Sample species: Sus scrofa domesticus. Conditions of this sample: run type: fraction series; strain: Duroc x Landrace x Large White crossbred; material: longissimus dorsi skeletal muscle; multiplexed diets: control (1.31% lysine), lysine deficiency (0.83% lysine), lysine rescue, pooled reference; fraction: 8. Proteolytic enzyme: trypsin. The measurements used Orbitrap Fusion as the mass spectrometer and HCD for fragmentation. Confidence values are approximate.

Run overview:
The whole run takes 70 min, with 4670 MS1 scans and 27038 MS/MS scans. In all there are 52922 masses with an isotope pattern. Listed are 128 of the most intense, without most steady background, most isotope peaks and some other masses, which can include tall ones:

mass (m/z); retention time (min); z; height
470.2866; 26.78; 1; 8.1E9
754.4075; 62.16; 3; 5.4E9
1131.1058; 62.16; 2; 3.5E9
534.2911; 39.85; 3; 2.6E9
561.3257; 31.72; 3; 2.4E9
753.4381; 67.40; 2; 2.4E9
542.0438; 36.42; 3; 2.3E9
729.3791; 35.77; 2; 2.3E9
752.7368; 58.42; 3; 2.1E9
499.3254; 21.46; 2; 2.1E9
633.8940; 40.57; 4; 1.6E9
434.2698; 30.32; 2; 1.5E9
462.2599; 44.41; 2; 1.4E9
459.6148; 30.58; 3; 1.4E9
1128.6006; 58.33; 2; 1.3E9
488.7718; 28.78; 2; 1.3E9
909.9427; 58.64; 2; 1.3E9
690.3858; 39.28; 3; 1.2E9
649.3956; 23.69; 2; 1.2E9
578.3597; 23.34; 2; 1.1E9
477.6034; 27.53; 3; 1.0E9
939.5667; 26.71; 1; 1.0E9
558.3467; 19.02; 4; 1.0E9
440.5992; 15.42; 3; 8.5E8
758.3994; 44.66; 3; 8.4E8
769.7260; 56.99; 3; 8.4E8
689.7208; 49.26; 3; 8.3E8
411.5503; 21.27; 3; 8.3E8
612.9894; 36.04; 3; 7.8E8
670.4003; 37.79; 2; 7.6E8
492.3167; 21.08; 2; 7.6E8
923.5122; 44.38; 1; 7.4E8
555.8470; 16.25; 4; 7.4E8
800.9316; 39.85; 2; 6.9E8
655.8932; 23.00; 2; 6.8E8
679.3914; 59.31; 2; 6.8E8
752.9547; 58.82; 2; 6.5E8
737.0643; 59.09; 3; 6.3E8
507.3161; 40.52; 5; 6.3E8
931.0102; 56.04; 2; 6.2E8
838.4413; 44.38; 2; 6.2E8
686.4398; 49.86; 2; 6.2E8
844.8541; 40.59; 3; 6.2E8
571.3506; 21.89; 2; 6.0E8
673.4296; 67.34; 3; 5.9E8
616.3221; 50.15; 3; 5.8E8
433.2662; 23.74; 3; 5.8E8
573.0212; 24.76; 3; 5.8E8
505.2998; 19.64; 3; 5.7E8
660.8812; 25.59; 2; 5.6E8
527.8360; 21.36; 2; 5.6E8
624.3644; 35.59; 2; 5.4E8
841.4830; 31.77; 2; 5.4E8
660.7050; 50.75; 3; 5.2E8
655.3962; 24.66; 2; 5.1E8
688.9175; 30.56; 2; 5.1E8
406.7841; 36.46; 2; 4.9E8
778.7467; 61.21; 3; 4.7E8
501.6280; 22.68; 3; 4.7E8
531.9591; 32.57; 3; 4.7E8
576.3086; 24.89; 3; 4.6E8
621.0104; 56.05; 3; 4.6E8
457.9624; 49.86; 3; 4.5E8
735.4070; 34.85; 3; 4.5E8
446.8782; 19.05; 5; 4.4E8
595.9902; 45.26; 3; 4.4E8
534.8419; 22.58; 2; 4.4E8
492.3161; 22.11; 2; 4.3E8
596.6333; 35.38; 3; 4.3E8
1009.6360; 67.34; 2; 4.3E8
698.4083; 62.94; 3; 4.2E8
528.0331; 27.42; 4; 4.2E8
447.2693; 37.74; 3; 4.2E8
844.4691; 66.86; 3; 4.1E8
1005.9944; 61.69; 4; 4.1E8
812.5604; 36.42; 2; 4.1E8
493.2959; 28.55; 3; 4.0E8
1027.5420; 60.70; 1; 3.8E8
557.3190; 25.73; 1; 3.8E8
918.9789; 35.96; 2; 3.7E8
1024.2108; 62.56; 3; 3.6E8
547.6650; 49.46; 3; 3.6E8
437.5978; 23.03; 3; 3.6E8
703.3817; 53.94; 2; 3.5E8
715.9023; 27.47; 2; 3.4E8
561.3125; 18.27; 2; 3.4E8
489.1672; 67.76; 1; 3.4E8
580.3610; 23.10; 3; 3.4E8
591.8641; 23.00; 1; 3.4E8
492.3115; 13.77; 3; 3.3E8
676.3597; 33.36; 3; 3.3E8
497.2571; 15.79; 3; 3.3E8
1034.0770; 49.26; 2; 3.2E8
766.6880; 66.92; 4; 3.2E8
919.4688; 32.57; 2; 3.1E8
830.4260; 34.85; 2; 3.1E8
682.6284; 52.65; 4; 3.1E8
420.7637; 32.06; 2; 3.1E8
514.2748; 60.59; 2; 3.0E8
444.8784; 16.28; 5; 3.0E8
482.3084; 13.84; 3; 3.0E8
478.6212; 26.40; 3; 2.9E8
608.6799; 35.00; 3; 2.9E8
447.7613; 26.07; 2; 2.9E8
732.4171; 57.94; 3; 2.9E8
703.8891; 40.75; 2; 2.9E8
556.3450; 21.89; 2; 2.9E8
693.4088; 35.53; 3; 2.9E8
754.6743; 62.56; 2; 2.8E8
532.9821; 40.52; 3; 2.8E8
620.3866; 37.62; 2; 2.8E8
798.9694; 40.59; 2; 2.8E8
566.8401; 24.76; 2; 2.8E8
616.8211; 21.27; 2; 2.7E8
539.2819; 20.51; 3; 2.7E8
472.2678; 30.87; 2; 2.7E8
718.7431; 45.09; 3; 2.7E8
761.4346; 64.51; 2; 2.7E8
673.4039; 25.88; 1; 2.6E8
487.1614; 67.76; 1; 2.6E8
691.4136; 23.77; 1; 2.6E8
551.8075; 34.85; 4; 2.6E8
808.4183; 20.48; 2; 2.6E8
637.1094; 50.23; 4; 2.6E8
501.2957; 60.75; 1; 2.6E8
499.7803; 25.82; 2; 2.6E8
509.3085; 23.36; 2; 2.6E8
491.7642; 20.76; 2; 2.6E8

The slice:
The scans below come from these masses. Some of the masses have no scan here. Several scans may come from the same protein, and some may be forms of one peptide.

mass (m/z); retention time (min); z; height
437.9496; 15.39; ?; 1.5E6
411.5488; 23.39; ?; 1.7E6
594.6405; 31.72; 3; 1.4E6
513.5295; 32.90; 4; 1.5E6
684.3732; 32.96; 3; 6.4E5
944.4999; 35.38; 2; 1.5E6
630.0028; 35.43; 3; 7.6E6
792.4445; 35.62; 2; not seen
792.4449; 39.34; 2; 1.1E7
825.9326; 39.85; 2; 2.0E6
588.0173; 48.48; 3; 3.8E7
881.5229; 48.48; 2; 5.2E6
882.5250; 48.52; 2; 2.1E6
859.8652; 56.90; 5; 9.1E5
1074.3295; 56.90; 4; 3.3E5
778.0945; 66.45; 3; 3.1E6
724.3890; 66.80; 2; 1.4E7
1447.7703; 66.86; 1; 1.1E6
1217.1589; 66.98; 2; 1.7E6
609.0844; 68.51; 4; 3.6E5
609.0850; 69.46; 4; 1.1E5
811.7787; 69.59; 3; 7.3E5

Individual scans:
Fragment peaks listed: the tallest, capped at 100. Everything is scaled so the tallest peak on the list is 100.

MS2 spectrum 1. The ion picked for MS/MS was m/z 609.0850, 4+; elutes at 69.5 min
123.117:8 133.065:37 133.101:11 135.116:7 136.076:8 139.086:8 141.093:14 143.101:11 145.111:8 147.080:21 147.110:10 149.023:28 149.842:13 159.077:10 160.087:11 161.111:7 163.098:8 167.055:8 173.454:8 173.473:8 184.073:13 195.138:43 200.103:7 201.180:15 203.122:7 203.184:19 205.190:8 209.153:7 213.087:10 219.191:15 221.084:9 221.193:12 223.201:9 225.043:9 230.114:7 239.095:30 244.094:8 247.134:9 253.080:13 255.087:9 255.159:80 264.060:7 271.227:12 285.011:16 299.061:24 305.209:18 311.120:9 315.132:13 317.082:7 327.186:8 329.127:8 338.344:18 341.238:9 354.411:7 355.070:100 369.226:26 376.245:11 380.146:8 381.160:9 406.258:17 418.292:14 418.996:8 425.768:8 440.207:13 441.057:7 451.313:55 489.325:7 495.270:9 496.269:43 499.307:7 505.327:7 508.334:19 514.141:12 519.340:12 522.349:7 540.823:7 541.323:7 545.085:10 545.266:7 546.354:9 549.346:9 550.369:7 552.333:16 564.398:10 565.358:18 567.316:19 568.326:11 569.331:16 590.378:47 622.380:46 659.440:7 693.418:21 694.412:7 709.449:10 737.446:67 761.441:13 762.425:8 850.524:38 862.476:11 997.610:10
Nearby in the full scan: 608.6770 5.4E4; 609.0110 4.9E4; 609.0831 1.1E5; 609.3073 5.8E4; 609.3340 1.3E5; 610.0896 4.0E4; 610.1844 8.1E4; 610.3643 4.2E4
Call: (itraq8)-TLAFLFTGAAGADAEAGGGK(itraq8)
Chance of being right: 99%
From: Myosin-1 (MYH1, Q9TV61)
Labelled peaks:
200.103	int. GAA
230.114	int. TGA
305.209	intact tag
406.258	b1
451.313	y1
508.334	y2
519.340	b2
565.358	y3
590.378	b3
622.380	y4
693.418	y5
709.449	a4
737.446	b4
850.524	b5
997.610	b6

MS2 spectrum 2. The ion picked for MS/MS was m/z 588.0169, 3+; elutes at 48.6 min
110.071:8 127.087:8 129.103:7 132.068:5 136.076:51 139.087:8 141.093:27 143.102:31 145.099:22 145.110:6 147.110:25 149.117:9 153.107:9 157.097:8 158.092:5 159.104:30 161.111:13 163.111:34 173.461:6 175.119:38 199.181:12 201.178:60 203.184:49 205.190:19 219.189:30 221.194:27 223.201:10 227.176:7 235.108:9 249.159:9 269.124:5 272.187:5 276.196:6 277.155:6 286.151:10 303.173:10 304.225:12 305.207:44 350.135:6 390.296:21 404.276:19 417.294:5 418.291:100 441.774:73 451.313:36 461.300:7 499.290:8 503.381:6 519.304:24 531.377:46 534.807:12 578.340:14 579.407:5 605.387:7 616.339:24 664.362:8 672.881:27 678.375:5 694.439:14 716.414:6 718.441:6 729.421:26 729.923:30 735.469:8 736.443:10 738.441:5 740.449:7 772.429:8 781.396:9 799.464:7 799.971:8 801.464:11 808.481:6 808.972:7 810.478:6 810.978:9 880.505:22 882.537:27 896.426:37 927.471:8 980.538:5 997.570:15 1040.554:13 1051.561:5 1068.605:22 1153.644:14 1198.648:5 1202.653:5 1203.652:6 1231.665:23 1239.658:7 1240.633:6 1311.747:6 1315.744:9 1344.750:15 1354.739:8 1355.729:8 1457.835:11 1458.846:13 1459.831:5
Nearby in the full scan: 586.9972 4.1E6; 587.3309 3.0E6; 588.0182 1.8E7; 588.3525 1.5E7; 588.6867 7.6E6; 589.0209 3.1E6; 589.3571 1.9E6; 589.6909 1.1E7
Call: (itraq8)-ILYADFK(itraq8)QR
Chance of being right: 99%
From: Myosin-1 (MYH1, Q9TV61) (or a close relative)
Labelled peaks:
136.076	imm(Y)
158.092	y1-NH3
175.119	y1
286.151	y2-NH3
303.173	y2
350.135	int. YAD
390.296	a1
418.291	b1
441.774	y4^2
499.290	y5^2
503.381	a2
531.377	b2
534.807	y6^2
616.339	y7^2
664.362	y8-NH3^2
672.881	y8^2
694.439	b3
718.441	y3-NH3
735.469	y3
880.505	b5
882.537	y4
980.538	y5-NH3
997.570	y5
1051.561	y6-NH3
1068.605	y6
1231.665	y7
1344.750	y8

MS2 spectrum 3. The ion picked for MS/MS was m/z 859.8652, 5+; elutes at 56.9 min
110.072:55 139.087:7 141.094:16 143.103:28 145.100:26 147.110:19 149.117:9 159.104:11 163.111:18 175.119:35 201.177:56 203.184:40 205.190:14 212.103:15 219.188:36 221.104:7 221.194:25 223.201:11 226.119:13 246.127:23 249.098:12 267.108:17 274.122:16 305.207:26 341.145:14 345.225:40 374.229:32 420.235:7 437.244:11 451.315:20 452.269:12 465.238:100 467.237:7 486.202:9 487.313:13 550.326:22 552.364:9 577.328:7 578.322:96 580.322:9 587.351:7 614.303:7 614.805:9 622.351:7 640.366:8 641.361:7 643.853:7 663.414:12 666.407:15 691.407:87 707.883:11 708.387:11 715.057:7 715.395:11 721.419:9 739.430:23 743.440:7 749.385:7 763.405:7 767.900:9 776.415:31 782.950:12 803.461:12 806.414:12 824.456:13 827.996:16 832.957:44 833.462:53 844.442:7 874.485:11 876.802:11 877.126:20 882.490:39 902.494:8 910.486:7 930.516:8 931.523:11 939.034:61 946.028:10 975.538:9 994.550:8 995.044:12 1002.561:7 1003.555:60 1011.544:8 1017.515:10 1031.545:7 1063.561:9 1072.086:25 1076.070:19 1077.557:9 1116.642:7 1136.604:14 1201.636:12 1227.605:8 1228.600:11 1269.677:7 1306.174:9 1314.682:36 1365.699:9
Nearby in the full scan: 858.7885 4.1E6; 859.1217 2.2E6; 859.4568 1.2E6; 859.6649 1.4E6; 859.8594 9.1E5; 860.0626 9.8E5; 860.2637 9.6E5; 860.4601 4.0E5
Call: (itraq8)-C(cam)IIPNETK(itraq8)TPGAMEHELVLHQLRC(cam)NGVLEGIR isolated at M+2
Chance of being right: 99%
From: Myosin-1 (MYH1, Q9TV61) (or a close relative)
Labelled peaks:
110.072	imm(H)
175.119	y1
212.103	int. PN
226.119	int. PGA
249.098	int. EH-H2O
267.108	int. EH
341.145	int. PNE
345.225	y3
420.235	y8-H2O^2
437.244	a1
465.238	b1
486.202	int. PGAME
550.326	a2
578.322	b2
587.351	y5
643.853	y11^2
663.414	a3
691.407	b3
707.883	y12^2
708.387	y12^2 isotope
715.057	y18^3
715.395	y18^3 isotope
743.440	y7
763.405	b15^3
767.900	y13-NH3^2
776.415	y13^2
782.950	b8^2
806.414	b16^3
824.456	b9-H2O^2
832.957	y14^2
833.462	b9^2
844.442	y22^3
876.802	y23^3
877.126	b18^3
882.490	y15^2
902.494	b5
910.486	y24^3
930.516	y16-NH3^2
939.034	y16^2
946.028	b12^2
975.538	int. PNETK(itraq8)T
994.550	y17-H2O^2
995.044	y17-NH3^2
1002.561	b13-H2O^2
1003.555	y17^2
1011.544	b13^2
1017.515	y9
1031.545	b6
1063.561	y18-NH3^2
1072.086	y18^2
1076.070	b14^2
1136.604	y19^2
1201.636	y29^3
1269.677	y11-NH3
1306.174	b18-H2O^2
1314.682	y23^2

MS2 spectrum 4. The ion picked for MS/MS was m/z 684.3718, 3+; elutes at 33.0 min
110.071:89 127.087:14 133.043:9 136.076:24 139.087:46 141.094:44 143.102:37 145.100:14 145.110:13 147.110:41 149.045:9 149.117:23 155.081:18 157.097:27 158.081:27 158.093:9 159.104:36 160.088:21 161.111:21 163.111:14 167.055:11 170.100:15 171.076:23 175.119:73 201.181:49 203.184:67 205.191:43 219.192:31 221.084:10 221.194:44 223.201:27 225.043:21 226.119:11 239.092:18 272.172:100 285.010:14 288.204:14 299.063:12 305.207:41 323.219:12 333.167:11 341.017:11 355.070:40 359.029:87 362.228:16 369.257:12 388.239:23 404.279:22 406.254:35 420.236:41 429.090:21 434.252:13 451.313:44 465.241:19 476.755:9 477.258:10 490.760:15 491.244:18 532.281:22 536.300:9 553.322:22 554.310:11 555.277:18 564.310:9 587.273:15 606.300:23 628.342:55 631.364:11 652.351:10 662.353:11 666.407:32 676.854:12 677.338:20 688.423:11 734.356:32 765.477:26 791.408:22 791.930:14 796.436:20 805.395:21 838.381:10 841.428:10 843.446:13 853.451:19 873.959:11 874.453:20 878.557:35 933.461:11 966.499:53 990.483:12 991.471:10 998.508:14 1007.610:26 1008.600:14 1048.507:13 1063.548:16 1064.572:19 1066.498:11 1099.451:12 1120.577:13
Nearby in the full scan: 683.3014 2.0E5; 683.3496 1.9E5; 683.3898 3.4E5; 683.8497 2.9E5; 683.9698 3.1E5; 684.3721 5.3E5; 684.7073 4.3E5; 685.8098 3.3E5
Call: (itraq8)-TPGAM(ox)EHELVLHQLR
Chance of being right: 99%
From: Myosin-1 (MYH1, Q9TV61) (or a close relative)
Labelled peaks:
110.071	imm(H)
158.093	y1-NH3
175.119	y1
288.204	y2
406.254	b1
536.300	y4-NH3
553.322	y4
564.310	y9-NH3^2
587.273	b8^2
628.342	y10-H2O^2
631.364	b4
666.407	y5
765.477	y6
873.959	b13-NH3^2
874.453	b13-NH3^2 isotope
878.557	y7
1007.610	y8

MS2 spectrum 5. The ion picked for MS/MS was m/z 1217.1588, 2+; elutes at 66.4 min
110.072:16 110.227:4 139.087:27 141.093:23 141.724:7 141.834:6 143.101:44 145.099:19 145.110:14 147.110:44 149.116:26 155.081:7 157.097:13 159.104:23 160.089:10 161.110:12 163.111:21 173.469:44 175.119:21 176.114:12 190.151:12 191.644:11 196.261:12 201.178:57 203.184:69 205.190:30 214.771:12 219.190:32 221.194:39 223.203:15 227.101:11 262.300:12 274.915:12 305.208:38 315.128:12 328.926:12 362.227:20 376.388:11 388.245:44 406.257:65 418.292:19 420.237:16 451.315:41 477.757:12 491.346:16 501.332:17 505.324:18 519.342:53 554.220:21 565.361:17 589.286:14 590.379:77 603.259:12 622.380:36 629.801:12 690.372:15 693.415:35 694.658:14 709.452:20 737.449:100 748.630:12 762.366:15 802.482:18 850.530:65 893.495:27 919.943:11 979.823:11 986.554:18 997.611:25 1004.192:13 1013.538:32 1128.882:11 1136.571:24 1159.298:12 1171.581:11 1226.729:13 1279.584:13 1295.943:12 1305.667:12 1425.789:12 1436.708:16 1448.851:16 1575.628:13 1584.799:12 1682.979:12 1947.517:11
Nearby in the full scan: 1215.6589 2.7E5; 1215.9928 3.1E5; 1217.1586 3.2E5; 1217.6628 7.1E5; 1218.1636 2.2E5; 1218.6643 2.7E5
Same neutral mass as scan 1, at another charge, but 3 min earlier. Recurring here: that scan's b3, b4, b5, b6, y1, y3, y4 and y5.
Call: (itraq8)-TLAFLFTGAAGADAEAGGGK(itraq8)
Chance of being right: 99%
From: Myosin-1 (MYH1, Q9TV61)
Labelled peaks:
305.208	intact tag
315.128	int. AGAD
406.257	b1
451.315	y1
491.346	a2
501.332	b2-H2O
519.342	b2
565.361	y3
590.379	b3
622.380	y4
693.415	y5
709.452	a4
737.449	b4
850.530	b5
893.495	y7
997.611	b6
1136.571	y10
1226.729	b9
1425.789	b12
1436.708	y14

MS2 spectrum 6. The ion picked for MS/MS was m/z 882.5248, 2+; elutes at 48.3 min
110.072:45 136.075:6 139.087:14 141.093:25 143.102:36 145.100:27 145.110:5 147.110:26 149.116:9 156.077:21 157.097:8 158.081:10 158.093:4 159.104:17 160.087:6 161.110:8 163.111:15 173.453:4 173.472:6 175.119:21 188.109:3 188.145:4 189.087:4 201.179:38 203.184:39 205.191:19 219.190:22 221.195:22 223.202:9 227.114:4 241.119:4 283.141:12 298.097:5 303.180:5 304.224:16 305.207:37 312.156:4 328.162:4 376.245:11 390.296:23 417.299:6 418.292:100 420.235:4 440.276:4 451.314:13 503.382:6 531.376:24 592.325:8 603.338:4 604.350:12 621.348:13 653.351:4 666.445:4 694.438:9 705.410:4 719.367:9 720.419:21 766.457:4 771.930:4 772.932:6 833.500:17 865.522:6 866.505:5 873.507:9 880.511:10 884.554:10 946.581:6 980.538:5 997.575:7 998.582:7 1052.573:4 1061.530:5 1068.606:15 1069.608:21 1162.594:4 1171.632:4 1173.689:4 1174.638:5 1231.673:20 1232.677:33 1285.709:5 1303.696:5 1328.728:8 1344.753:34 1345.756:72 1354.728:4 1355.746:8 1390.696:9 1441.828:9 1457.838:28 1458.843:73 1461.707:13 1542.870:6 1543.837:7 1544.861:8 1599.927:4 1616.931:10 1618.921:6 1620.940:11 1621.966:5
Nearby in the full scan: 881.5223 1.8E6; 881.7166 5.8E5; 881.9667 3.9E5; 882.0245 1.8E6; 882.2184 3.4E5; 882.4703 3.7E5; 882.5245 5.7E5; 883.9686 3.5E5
Call: (itraq8)-ILYADFK(itraq8)QR isolated at M+2
Chance of being right: 99%
From: Myosin-1 (MYH1, Q9TV61) (or a close relative)
Labelled peaks:
136.075	imm(Y)
158.093	y1-NH3
175.119	y1
303.180	y2
390.296	a1
418.292	b1
503.382	a2
531.376	b2
666.445	a3
694.438	b3
865.522	y4-NH3
880.511	b5
980.538	y5-NH3
997.575	y5
998.582	y5 isotope
1068.606	y6
1069.608	y6 isotope
1231.673	y7
1232.677	y7 isotope
1344.753	y8
1345.756	y8 isotope

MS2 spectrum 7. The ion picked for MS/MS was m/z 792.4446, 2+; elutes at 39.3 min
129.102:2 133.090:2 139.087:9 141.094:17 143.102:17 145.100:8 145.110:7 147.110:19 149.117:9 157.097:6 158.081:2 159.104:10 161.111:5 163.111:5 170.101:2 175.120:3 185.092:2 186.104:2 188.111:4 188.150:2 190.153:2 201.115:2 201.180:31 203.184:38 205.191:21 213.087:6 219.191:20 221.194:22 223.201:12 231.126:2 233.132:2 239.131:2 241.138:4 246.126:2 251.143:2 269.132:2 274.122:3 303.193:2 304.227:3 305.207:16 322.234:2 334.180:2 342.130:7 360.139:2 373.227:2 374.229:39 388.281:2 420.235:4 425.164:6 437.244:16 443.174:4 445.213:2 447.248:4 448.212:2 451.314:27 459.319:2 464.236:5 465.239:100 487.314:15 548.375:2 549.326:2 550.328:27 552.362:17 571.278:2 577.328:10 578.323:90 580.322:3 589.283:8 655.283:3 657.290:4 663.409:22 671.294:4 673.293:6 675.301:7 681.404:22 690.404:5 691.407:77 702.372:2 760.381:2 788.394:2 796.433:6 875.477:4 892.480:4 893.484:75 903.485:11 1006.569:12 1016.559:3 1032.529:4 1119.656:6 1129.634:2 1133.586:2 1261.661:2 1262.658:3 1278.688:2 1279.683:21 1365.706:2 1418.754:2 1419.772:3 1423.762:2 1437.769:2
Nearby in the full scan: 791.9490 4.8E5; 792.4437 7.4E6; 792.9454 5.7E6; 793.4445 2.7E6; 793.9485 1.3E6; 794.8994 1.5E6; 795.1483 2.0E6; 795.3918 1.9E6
Call: (itraq8)-C(cam)IIPN(deam)ETK(itraq8)
Chance of being right: 50%
Alternatives: (itraq8)-C(cam)LIPN(deam)ETK(itraq8), probability 50%
These differ only by I and L, which have the same mass.
From: Myosin-1 (MYH1, Q9TV61) (or a close relative)
Labelled peaks for the leading candidate:
185.092	int. PN(deam)-CO
213.087	int. PN(deam)
342.130	int. PN(deam)E
437.244	a1
443.174	int. PN(deam)ET
447.248	y5^2
451.314	y1
465.239	b1
550.328	a2
552.362	y2
578.323	b2
663.409	a3
681.404	y3
691.407	b3
796.433	y4
875.477	y5-H2O
893.484	y5
903.485	b5
1006.569	y6
1032.529	b6
1119.656	y7
1133.586	b7

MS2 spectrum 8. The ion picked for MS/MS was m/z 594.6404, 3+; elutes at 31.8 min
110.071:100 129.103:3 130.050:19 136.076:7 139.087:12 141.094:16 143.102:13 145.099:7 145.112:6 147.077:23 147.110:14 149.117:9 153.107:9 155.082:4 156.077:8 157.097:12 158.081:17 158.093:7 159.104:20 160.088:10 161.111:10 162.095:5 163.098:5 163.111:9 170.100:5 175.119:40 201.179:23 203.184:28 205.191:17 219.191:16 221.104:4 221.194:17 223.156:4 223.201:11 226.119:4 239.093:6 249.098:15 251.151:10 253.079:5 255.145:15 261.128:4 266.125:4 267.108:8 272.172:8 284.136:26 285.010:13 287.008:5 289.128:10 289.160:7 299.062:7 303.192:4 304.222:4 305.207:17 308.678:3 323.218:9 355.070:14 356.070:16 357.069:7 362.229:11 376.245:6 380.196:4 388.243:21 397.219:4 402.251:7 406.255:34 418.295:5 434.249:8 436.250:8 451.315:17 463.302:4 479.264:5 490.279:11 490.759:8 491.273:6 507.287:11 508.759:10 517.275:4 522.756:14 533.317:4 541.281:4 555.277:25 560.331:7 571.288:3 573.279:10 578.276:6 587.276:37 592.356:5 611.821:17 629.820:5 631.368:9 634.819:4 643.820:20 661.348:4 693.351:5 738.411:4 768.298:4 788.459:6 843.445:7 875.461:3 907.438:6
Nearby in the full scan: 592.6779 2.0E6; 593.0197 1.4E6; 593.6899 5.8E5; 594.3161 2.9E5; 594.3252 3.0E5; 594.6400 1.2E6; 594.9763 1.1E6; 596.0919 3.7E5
Against scan 4, the neutral mass is about 269.19 Da lighter. Shared peaks include scan 4's b1, b4 and b8^2. Moved by the same mass: that scan's y4 to 284.136 (y2 here), y5 to 397.219 (y3 here), y8 to 738.411 (y6 here).
Call: (itraq8)-TPGAM(ox)EHELVLHQ
Chance of being right: 98%
From: Myosin-1 (MYH1, Q9TV61) (or a close relative)
Labelled peaks:
110.071	imm(H)
130.050	y1-NH3
147.077	y1
226.119	int. PGA
266.125	y2-H2O
267.108	y2-NH3
284.136	y2
380.196	y3-NH3
397.219	y3
406.255	b1
463.302	int. LVLH
479.264	y4-NH3
522.756	b7^2
560.331	b3
578.276	b8-H2O^2
587.276	b8^2
631.368	b4
634.819	b9-H2O^2
643.820	b9^2
693.351	b10^2
738.411	y6
843.445	b6-CH4SO
875.461	y7
907.438	b6

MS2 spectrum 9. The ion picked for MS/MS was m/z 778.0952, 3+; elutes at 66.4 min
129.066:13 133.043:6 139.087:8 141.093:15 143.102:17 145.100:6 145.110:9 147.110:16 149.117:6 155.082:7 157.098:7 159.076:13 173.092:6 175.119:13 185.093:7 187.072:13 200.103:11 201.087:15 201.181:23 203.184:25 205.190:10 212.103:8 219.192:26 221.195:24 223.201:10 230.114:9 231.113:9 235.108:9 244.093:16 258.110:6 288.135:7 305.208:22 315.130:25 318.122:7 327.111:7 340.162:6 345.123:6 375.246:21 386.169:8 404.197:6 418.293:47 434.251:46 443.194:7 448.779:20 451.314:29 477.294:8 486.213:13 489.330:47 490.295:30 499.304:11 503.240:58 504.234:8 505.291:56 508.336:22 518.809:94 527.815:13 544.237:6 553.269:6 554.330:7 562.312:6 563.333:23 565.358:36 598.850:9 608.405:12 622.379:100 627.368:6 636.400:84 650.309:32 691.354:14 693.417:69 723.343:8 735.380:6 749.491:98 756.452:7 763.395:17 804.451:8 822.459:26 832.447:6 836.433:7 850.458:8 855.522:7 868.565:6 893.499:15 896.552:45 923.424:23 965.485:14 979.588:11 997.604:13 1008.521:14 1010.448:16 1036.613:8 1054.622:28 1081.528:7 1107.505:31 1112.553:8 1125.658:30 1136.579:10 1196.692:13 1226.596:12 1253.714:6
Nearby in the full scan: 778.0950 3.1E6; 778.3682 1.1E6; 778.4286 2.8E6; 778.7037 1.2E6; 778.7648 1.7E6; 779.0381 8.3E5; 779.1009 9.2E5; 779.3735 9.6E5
Compared with scan 5, the neutral mass is about 101.04 Da lighter. Recurring here: scan 5's y1, y3, y4, y5, y7 and y10. Shifted by that mass: that scan's b2 to 418.293 (b1 here), b3 to 489.330 (b2 here), b4 to 636.400 (b3 here), b5 to 749.491 (b4 here), b6 to 896.552 (b5 here).
Call: (itraq8)-LAFLFTGAAGADAEAGGGK(itraq8)
Chance of being right: 99%
From: Myosin-1 (MYH1, Q9TV61)
Labelled peaks:
129.066	int. GA
159.076	int. TG
173.092	int. AE-CO
187.072	int. AD
200.103	int. GAA
201.087	int. AE
212.103	int. TGA-H2O
230.114	int. TGA
244.093	int. GAD
258.110	int. ADA
315.130	int. AGAD
418.293	b1
451.314	y1
489.330	b2
508.336	y2
565.358	y3
608.405	a3
622.379	y4
636.400	b3
693.417	y5
749.491	b4
804.451	y6-H2O
822.459	y6
893.499	y7
896.552	b5
979.588	b6-H2O
997.604	b6
1008.521	y8
1036.613	b7-H2O
1054.622	b7
1125.658	b8
1136.579	y10
1196.692	b9
1253.714	b10

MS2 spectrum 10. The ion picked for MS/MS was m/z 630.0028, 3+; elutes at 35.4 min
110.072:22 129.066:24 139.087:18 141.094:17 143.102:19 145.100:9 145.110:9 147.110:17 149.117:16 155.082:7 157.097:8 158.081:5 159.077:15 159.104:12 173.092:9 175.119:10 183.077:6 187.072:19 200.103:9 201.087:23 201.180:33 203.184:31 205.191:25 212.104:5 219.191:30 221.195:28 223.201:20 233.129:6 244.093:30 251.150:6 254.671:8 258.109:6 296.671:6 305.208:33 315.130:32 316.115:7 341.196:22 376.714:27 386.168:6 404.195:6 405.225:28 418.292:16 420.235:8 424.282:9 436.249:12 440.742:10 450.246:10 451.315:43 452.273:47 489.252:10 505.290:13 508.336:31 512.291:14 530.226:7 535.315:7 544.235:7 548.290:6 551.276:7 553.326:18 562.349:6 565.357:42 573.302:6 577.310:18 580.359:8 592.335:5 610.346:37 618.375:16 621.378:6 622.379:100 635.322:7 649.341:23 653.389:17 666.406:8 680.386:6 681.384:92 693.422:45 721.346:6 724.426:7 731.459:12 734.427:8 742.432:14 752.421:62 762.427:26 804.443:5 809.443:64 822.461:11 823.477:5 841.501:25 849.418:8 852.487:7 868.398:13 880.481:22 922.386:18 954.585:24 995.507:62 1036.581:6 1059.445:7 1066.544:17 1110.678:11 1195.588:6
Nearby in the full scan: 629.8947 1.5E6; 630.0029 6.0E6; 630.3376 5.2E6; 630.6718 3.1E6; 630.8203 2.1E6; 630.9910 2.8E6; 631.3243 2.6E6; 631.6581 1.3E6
Relative to scan 9, the neutral mass is about 444.28 Da lighter. Recurring here: scan 9's y1, y2, y3, y4, y5 and y6. Shifted by that mass: scan 9's b5 to 452.273 (b1 here), b6 to 553.326 (b2 here), b7 to 610.346 (b3 here), b8 to 681.384 (b4 here), b9 to 752.421 (b5 here).
Call: (itraq8)-FTGAAGADAEAGGGK(itraq8)
Chance of being right: 99%
From: Myosin-1 (MYH1, Q9TV61)
Labelled peaks:
129.066	int. GA
159.077	int. TG
173.092	int. AE-CO
183.077	int. AE-H2O
187.072	int. AD
200.103	int. GAA
201.087	int. AE
244.093	int. GAD
254.671	y2^2
258.109	int. ADA
315.130	int. AGAD
424.282	a1
451.315	y1
452.273	b1
508.336	y2
535.315	b2-H2O
553.326	b2
565.357	y3
592.335	b3-H2O
610.346	b3
622.379	y4
653.389	a4
681.384	b4
693.422	y5
724.426	a5
752.421	b5
804.443	y6-H2O
809.443	b6
822.461	y6
852.487	a7
880.481	b7
995.507	b8
1066.544	b9
1195.588	b10

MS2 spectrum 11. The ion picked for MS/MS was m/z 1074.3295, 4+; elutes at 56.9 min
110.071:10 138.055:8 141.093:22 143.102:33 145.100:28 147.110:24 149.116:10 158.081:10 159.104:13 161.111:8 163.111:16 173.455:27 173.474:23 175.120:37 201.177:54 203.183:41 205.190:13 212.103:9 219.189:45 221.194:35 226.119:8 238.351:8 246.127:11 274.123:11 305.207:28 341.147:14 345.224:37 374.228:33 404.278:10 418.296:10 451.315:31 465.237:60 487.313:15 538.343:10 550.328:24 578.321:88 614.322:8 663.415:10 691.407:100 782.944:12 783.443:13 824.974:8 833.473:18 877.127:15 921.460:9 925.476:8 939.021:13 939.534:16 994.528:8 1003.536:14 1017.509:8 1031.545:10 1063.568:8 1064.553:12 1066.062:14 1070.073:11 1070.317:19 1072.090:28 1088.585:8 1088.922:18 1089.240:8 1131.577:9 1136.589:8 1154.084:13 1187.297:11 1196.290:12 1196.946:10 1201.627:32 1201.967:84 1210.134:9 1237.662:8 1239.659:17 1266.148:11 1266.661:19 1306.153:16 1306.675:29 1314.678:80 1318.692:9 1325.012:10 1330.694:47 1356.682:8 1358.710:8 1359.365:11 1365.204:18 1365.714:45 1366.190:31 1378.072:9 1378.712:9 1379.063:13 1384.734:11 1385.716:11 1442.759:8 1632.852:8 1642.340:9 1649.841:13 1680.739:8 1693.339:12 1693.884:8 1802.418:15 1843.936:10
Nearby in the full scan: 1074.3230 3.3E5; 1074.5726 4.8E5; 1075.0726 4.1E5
Call: (itraq8)-C(cam)IIPNETK(itraq8)TPGAMEHELVLHQLRC(cam)NGVLEGIR isolated at M+1
Chance of being right: 99%
From: Myosin-1 (MYH1, Q9TV61) (or a close relative)
Labelled peaks:
110.071	imm(H)
175.120	y1
226.119	int. PGA
341.147	int. PNE
345.224	y3
465.237	b1
550.328	a2
578.321	b2
663.415	a3
691.407	b3
782.944	b8^2
783.443	b8^2 isotope
824.974	b9-NH3^2
833.473	b9^2
877.127	b18^3
939.021	y16^2
994.528	y17-H2O^2
1003.536	y17^2
1017.509	y9
1031.545	b6
1063.568	y18-NH3^2
1072.090	y18^2
1136.589	y19^2
1201.627	y29^3
1201.967	y29^3 isotope
1237.662	y21^2
1266.148	y22^2
1306.153	y23-NH3^2
1306.675	b18-NH3^2
1314.678	y23^2
1356.682	y24-NH3^2
1365.204	y24^2
1365.714	y24^2 isotope

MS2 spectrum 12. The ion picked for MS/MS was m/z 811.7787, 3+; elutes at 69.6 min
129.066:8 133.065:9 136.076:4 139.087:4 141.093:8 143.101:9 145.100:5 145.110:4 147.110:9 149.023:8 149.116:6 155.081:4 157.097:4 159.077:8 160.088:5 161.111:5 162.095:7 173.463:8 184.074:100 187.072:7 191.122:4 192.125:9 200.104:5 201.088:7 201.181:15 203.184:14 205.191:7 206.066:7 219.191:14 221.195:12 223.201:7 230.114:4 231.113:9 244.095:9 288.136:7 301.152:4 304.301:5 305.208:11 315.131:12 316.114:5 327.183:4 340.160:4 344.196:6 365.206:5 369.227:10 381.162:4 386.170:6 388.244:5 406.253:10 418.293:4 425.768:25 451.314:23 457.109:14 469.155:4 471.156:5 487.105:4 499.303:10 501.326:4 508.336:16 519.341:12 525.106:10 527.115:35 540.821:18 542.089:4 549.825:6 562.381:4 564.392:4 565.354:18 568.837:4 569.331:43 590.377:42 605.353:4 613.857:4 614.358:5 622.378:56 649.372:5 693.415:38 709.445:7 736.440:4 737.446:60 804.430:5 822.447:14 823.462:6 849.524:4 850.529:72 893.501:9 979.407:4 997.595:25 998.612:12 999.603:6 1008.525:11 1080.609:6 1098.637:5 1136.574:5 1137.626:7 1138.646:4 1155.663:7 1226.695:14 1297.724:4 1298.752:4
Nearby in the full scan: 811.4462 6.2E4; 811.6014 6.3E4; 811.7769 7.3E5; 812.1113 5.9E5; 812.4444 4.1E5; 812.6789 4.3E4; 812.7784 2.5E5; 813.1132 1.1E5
The same neutral mass as scan 1, in a different charge state and at about the same time. Shared peaks include that scan's b4, b5, b6, y1, y2, y3, y4 and y5.
Call: (itraq8)-TLAFLFTGAAGADAEAGGGK(itraq8)
Chance of being right: 99%
From: Myosin-1 (MYH1, Q9TV61)
Labelled peaks:
230.114	int. TGA
305.208	intact tag
316.114	int. DAE
406.253	b1
451.314	y1
501.326	b2-H2O
508.336	y2
519.341	b2
562.381	a3
565.354	y3
590.377	b3
605.353	y4-NH3
622.378	y4
693.415	y5
709.445	a4
737.446	b4
822.447	y6
850.529	b5
893.501	y7
997.595	b6
1008.525	y8
1098.637	b7
1136.574	y10
1155.663	b8
1226.695	b9
1297.724	b10

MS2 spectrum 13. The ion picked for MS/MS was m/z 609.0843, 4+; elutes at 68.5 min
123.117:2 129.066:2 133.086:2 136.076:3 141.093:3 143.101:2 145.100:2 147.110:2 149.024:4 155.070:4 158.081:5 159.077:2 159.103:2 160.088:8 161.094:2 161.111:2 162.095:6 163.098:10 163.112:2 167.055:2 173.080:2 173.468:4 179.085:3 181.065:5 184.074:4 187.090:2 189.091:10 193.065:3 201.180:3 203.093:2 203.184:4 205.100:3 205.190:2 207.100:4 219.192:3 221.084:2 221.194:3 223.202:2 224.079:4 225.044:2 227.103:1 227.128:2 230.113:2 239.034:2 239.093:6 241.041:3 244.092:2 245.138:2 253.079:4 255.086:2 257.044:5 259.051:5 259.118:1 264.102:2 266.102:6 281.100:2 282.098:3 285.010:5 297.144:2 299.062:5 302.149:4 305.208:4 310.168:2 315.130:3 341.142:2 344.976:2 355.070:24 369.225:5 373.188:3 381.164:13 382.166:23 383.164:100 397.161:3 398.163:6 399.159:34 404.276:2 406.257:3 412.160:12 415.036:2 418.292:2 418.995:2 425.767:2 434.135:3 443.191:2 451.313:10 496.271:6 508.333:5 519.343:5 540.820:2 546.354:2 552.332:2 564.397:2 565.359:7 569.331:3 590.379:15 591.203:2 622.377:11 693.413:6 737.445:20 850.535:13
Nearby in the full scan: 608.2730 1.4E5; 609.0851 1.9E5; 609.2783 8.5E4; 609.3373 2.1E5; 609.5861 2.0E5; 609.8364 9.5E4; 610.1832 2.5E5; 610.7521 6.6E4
The same precursor as scan 1. Recurring here: scan 1's b3, b4, b5, y1, y2, y3, y4 and y5.
Call: (itraq8)-TLAFLFTGAAGADAEAGGGK(itraq8)
Chance of being right: 99%
From: Myosin-1 (MYH1, Q9TV61)
Labelled peaks:
305.208	intact tag
406.257	b1
451.313	y1
508.333	y2
519.343	b2
565.359	y3
590.379	b3
622.377	y4
693.413	y5
737.445	b4
850.535	b5

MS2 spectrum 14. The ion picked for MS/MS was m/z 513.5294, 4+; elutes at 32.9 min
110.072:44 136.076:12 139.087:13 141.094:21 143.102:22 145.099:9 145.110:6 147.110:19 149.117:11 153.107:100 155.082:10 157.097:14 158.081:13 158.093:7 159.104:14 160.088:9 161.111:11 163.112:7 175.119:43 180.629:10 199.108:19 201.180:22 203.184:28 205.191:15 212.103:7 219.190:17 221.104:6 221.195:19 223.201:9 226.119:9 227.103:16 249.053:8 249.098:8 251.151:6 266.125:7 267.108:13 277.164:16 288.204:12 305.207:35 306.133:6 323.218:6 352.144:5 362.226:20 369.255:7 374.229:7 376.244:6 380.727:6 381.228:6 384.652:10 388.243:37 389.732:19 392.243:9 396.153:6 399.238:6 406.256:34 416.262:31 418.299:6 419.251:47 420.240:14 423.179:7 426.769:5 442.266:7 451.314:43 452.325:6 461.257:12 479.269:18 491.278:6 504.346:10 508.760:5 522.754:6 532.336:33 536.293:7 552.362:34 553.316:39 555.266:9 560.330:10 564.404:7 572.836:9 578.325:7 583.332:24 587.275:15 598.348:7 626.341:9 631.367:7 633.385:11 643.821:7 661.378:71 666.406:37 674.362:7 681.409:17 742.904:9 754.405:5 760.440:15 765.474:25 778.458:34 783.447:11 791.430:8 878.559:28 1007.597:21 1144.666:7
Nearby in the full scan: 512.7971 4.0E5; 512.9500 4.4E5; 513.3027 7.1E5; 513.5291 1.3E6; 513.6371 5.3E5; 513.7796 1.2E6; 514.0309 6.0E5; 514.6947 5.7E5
Same neutral mass as scan 4, at another charge and at about the same time. Recurring here: that scan's b8^2, y1, y2, y4, y5, y6, y7 and y8.
Call: (itraq8)-TPGAM(ox)EHELVLHQLR
Chance of being right: 99%
From: Myosin-1 (MYH1, Q9TV61) (or a close relative)
Labelled peaks:
110.072	imm(H)
158.093	y1-NH3
175.119	y1
226.119	int. PGA
277.164	y4^2
288.204	y2
396.153	int. EHE
399.238	y3-NH3
406.256	b1
416.262	y3
522.754	b7^2
532.336	a3
536.293	y4-NH3
553.316	y4
560.330	b3
572.836	y9^2
587.275	b8^2
626.341	b14^3
631.367	b4
643.821	b9^2
666.406	y5
765.474	y6
878.559	y7
1007.597	y8
1144.666	y9

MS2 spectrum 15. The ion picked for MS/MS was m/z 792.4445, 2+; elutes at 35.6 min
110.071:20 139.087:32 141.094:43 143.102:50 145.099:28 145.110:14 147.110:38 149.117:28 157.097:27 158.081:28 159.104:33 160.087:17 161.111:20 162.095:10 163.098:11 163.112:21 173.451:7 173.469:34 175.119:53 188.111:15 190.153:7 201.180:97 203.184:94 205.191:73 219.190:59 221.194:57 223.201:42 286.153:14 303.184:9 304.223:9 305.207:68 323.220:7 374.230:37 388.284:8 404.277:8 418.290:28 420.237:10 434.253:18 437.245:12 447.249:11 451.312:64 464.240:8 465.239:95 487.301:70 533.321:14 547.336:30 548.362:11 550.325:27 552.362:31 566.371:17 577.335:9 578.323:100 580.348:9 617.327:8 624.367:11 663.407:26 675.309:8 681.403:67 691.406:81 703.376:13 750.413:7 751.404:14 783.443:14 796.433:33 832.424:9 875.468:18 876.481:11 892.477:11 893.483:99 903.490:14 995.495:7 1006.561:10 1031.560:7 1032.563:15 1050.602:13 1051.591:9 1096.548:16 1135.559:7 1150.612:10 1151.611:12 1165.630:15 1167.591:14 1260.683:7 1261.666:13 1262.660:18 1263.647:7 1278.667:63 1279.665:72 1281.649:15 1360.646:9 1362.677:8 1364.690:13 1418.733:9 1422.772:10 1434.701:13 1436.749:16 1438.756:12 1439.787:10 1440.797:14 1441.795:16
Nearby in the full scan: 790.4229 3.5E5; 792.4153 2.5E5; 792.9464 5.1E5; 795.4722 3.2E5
Call: (itraq8)-C(cam)IIPN(deam)ETK(itraq8)
Chance of being right: 50%
Alternatives: (itraq8)-C(cam)LIPN(deam)ETK(itraq8), probability 50%
These differ only by I and L, which have the same mass.
From: Myosin-1 (MYH1, Q9TV61) (or a close relative)
Labelled peaks for the leading candidate:
437.245	a1
447.249	y5^2
451.312	y1
465.239	b1
550.325	a2
552.362	y2
578.323	b2
663.407	a3
681.403	y3
691.406	b3
783.443	p-H2O^2
796.433	y4
875.468	y5-H2O
893.483	y5
903.490	b5
1006.561	y6

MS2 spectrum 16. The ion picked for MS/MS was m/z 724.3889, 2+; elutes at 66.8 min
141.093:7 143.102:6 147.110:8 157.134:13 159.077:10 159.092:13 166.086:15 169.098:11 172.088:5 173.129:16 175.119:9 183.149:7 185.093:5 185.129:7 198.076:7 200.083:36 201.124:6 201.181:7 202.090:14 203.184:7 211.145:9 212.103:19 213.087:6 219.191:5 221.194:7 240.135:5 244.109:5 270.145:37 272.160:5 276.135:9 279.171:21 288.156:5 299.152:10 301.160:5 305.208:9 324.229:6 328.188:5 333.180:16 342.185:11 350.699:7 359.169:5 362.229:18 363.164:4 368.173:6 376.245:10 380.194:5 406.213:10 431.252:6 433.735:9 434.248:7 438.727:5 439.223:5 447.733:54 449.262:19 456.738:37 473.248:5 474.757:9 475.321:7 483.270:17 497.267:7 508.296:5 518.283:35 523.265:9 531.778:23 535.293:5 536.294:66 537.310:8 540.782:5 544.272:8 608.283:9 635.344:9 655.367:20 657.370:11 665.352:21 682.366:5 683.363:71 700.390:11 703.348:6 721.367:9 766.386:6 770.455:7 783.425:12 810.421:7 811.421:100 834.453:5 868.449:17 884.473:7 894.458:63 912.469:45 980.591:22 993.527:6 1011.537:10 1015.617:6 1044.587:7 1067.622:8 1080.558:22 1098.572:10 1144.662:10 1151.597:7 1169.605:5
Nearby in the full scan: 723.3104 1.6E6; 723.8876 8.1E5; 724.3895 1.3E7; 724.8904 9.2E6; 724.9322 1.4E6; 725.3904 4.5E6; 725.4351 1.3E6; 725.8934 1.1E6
Call: (itraq8)-GSSFQTVSALF
Chance of being right: 99%
From: Myosin-1 (MYH1, Q9TV61) (or a close relative)
Labelled peaks:
166.086	y1
270.145	int. TVS-H2O
272.160	int. SAL
279.171	y2
288.156	int. TVS
362.229	b1
363.164	int. SFQ
431.252	b2-H2O
449.262	b2
508.296	a3
518.283	b3-H2O
536.294	b3
655.367	a4
665.352	b4-H2O
683.363	b4
783.425	a5
811.421	b5
884.473	a6
894.458	b6-H2O
912.469	b6
993.527	b7-H2O
1011.537	b7
1080.558	b8-H2O
1098.572	b8
1151.597	b9-H2O
1169.605	b9

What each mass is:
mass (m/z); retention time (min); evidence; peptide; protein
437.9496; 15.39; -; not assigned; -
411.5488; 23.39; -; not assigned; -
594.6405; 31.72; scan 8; (itraq8)-TPGAM(ox)EHELVLHQ; MYH1 (or a close relative)
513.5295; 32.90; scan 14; (itraq8)-TPGAM(ox)EHELVLHQLR; MYH1 (or a close relative)
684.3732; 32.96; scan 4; (itraq8)-TPGAM(ox)EHELVLHQLR; MYH1 (or a close relative)
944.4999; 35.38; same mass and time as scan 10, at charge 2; (itraq8)-FTGAAGADAEAGGGK(itraq8); MYH1
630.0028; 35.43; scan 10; (itraq8)-FTGAAGADAEAGGGK(itraq8); MYH1
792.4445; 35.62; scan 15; (itraq8)-C(cam)IIPN(deam)ETK(itraq8) (I or L uncertain); MYH1 (or a close relative)
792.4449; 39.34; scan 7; (itraq8)-C(cam)IIPN(deam)ETK(itraq8) (I or L uncertain); MYH1 (or a close relative)
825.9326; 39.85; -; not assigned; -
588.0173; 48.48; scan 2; (itraq8)-ILYADFK(itraq8)QR; MYH1 (or a close relative)
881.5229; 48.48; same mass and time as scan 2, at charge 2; (itraq8)-ILYADFK(itraq8)QR; MYH1 (or a close relative)
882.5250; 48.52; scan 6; (itraq8)-ILYADFK(itraq8)QR isolated at M+2; MYH1 (or a close relative)
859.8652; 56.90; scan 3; (itraq8)-C(cam)IIPNETK(itraq8)TPGAMEHELVLHQLRC(cam)NGVLEGIR isolated at M+2; MYH1 (or a close relative)
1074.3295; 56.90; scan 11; (itraq8)-C(cam)IIPNETK(itraq8)TPGAMEHELVLHQLRC(cam)NGVLEGIR isolated at M+1; MYH1 (or a close relative)
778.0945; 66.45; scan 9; (itraq8)-LAFLFTGAAGADAEAGGGK(itraq8); MYH1
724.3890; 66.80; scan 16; (itraq8)-GSSFQTVSALF; MYH1 (or a close relative)
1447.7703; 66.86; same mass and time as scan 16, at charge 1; (itraq8)-GSSFQTVSALF; MYH1 (or a close relative)
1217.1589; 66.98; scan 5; (itraq8)-TLAFLFTGAAGADAEAGGGK(itraq8); MYH1
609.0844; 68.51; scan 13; (itraq8)-TLAFLFTGAAGADAEAGGGK(itraq8); MYH1
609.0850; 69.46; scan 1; (itraq8)-TLAFLFTGAAGADAEAGGGK(itraq8); MYH1
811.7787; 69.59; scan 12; (itraq8)-TLAFLFTGAAGADAEAGGGK(itraq8); MYH1

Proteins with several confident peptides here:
- Scans 1, 2, 3, 4, 5, 6, 7, 8, 9, 10, 11, 12, 13, 14, 15 and 16: 9 peptides of Myosin-1 (MYH1, Q9TV61). These scans cover residues 619-638, 645-655, 676-707 and 717-725 of its 1939 residues. 6 of the peptides could also come from a close relative.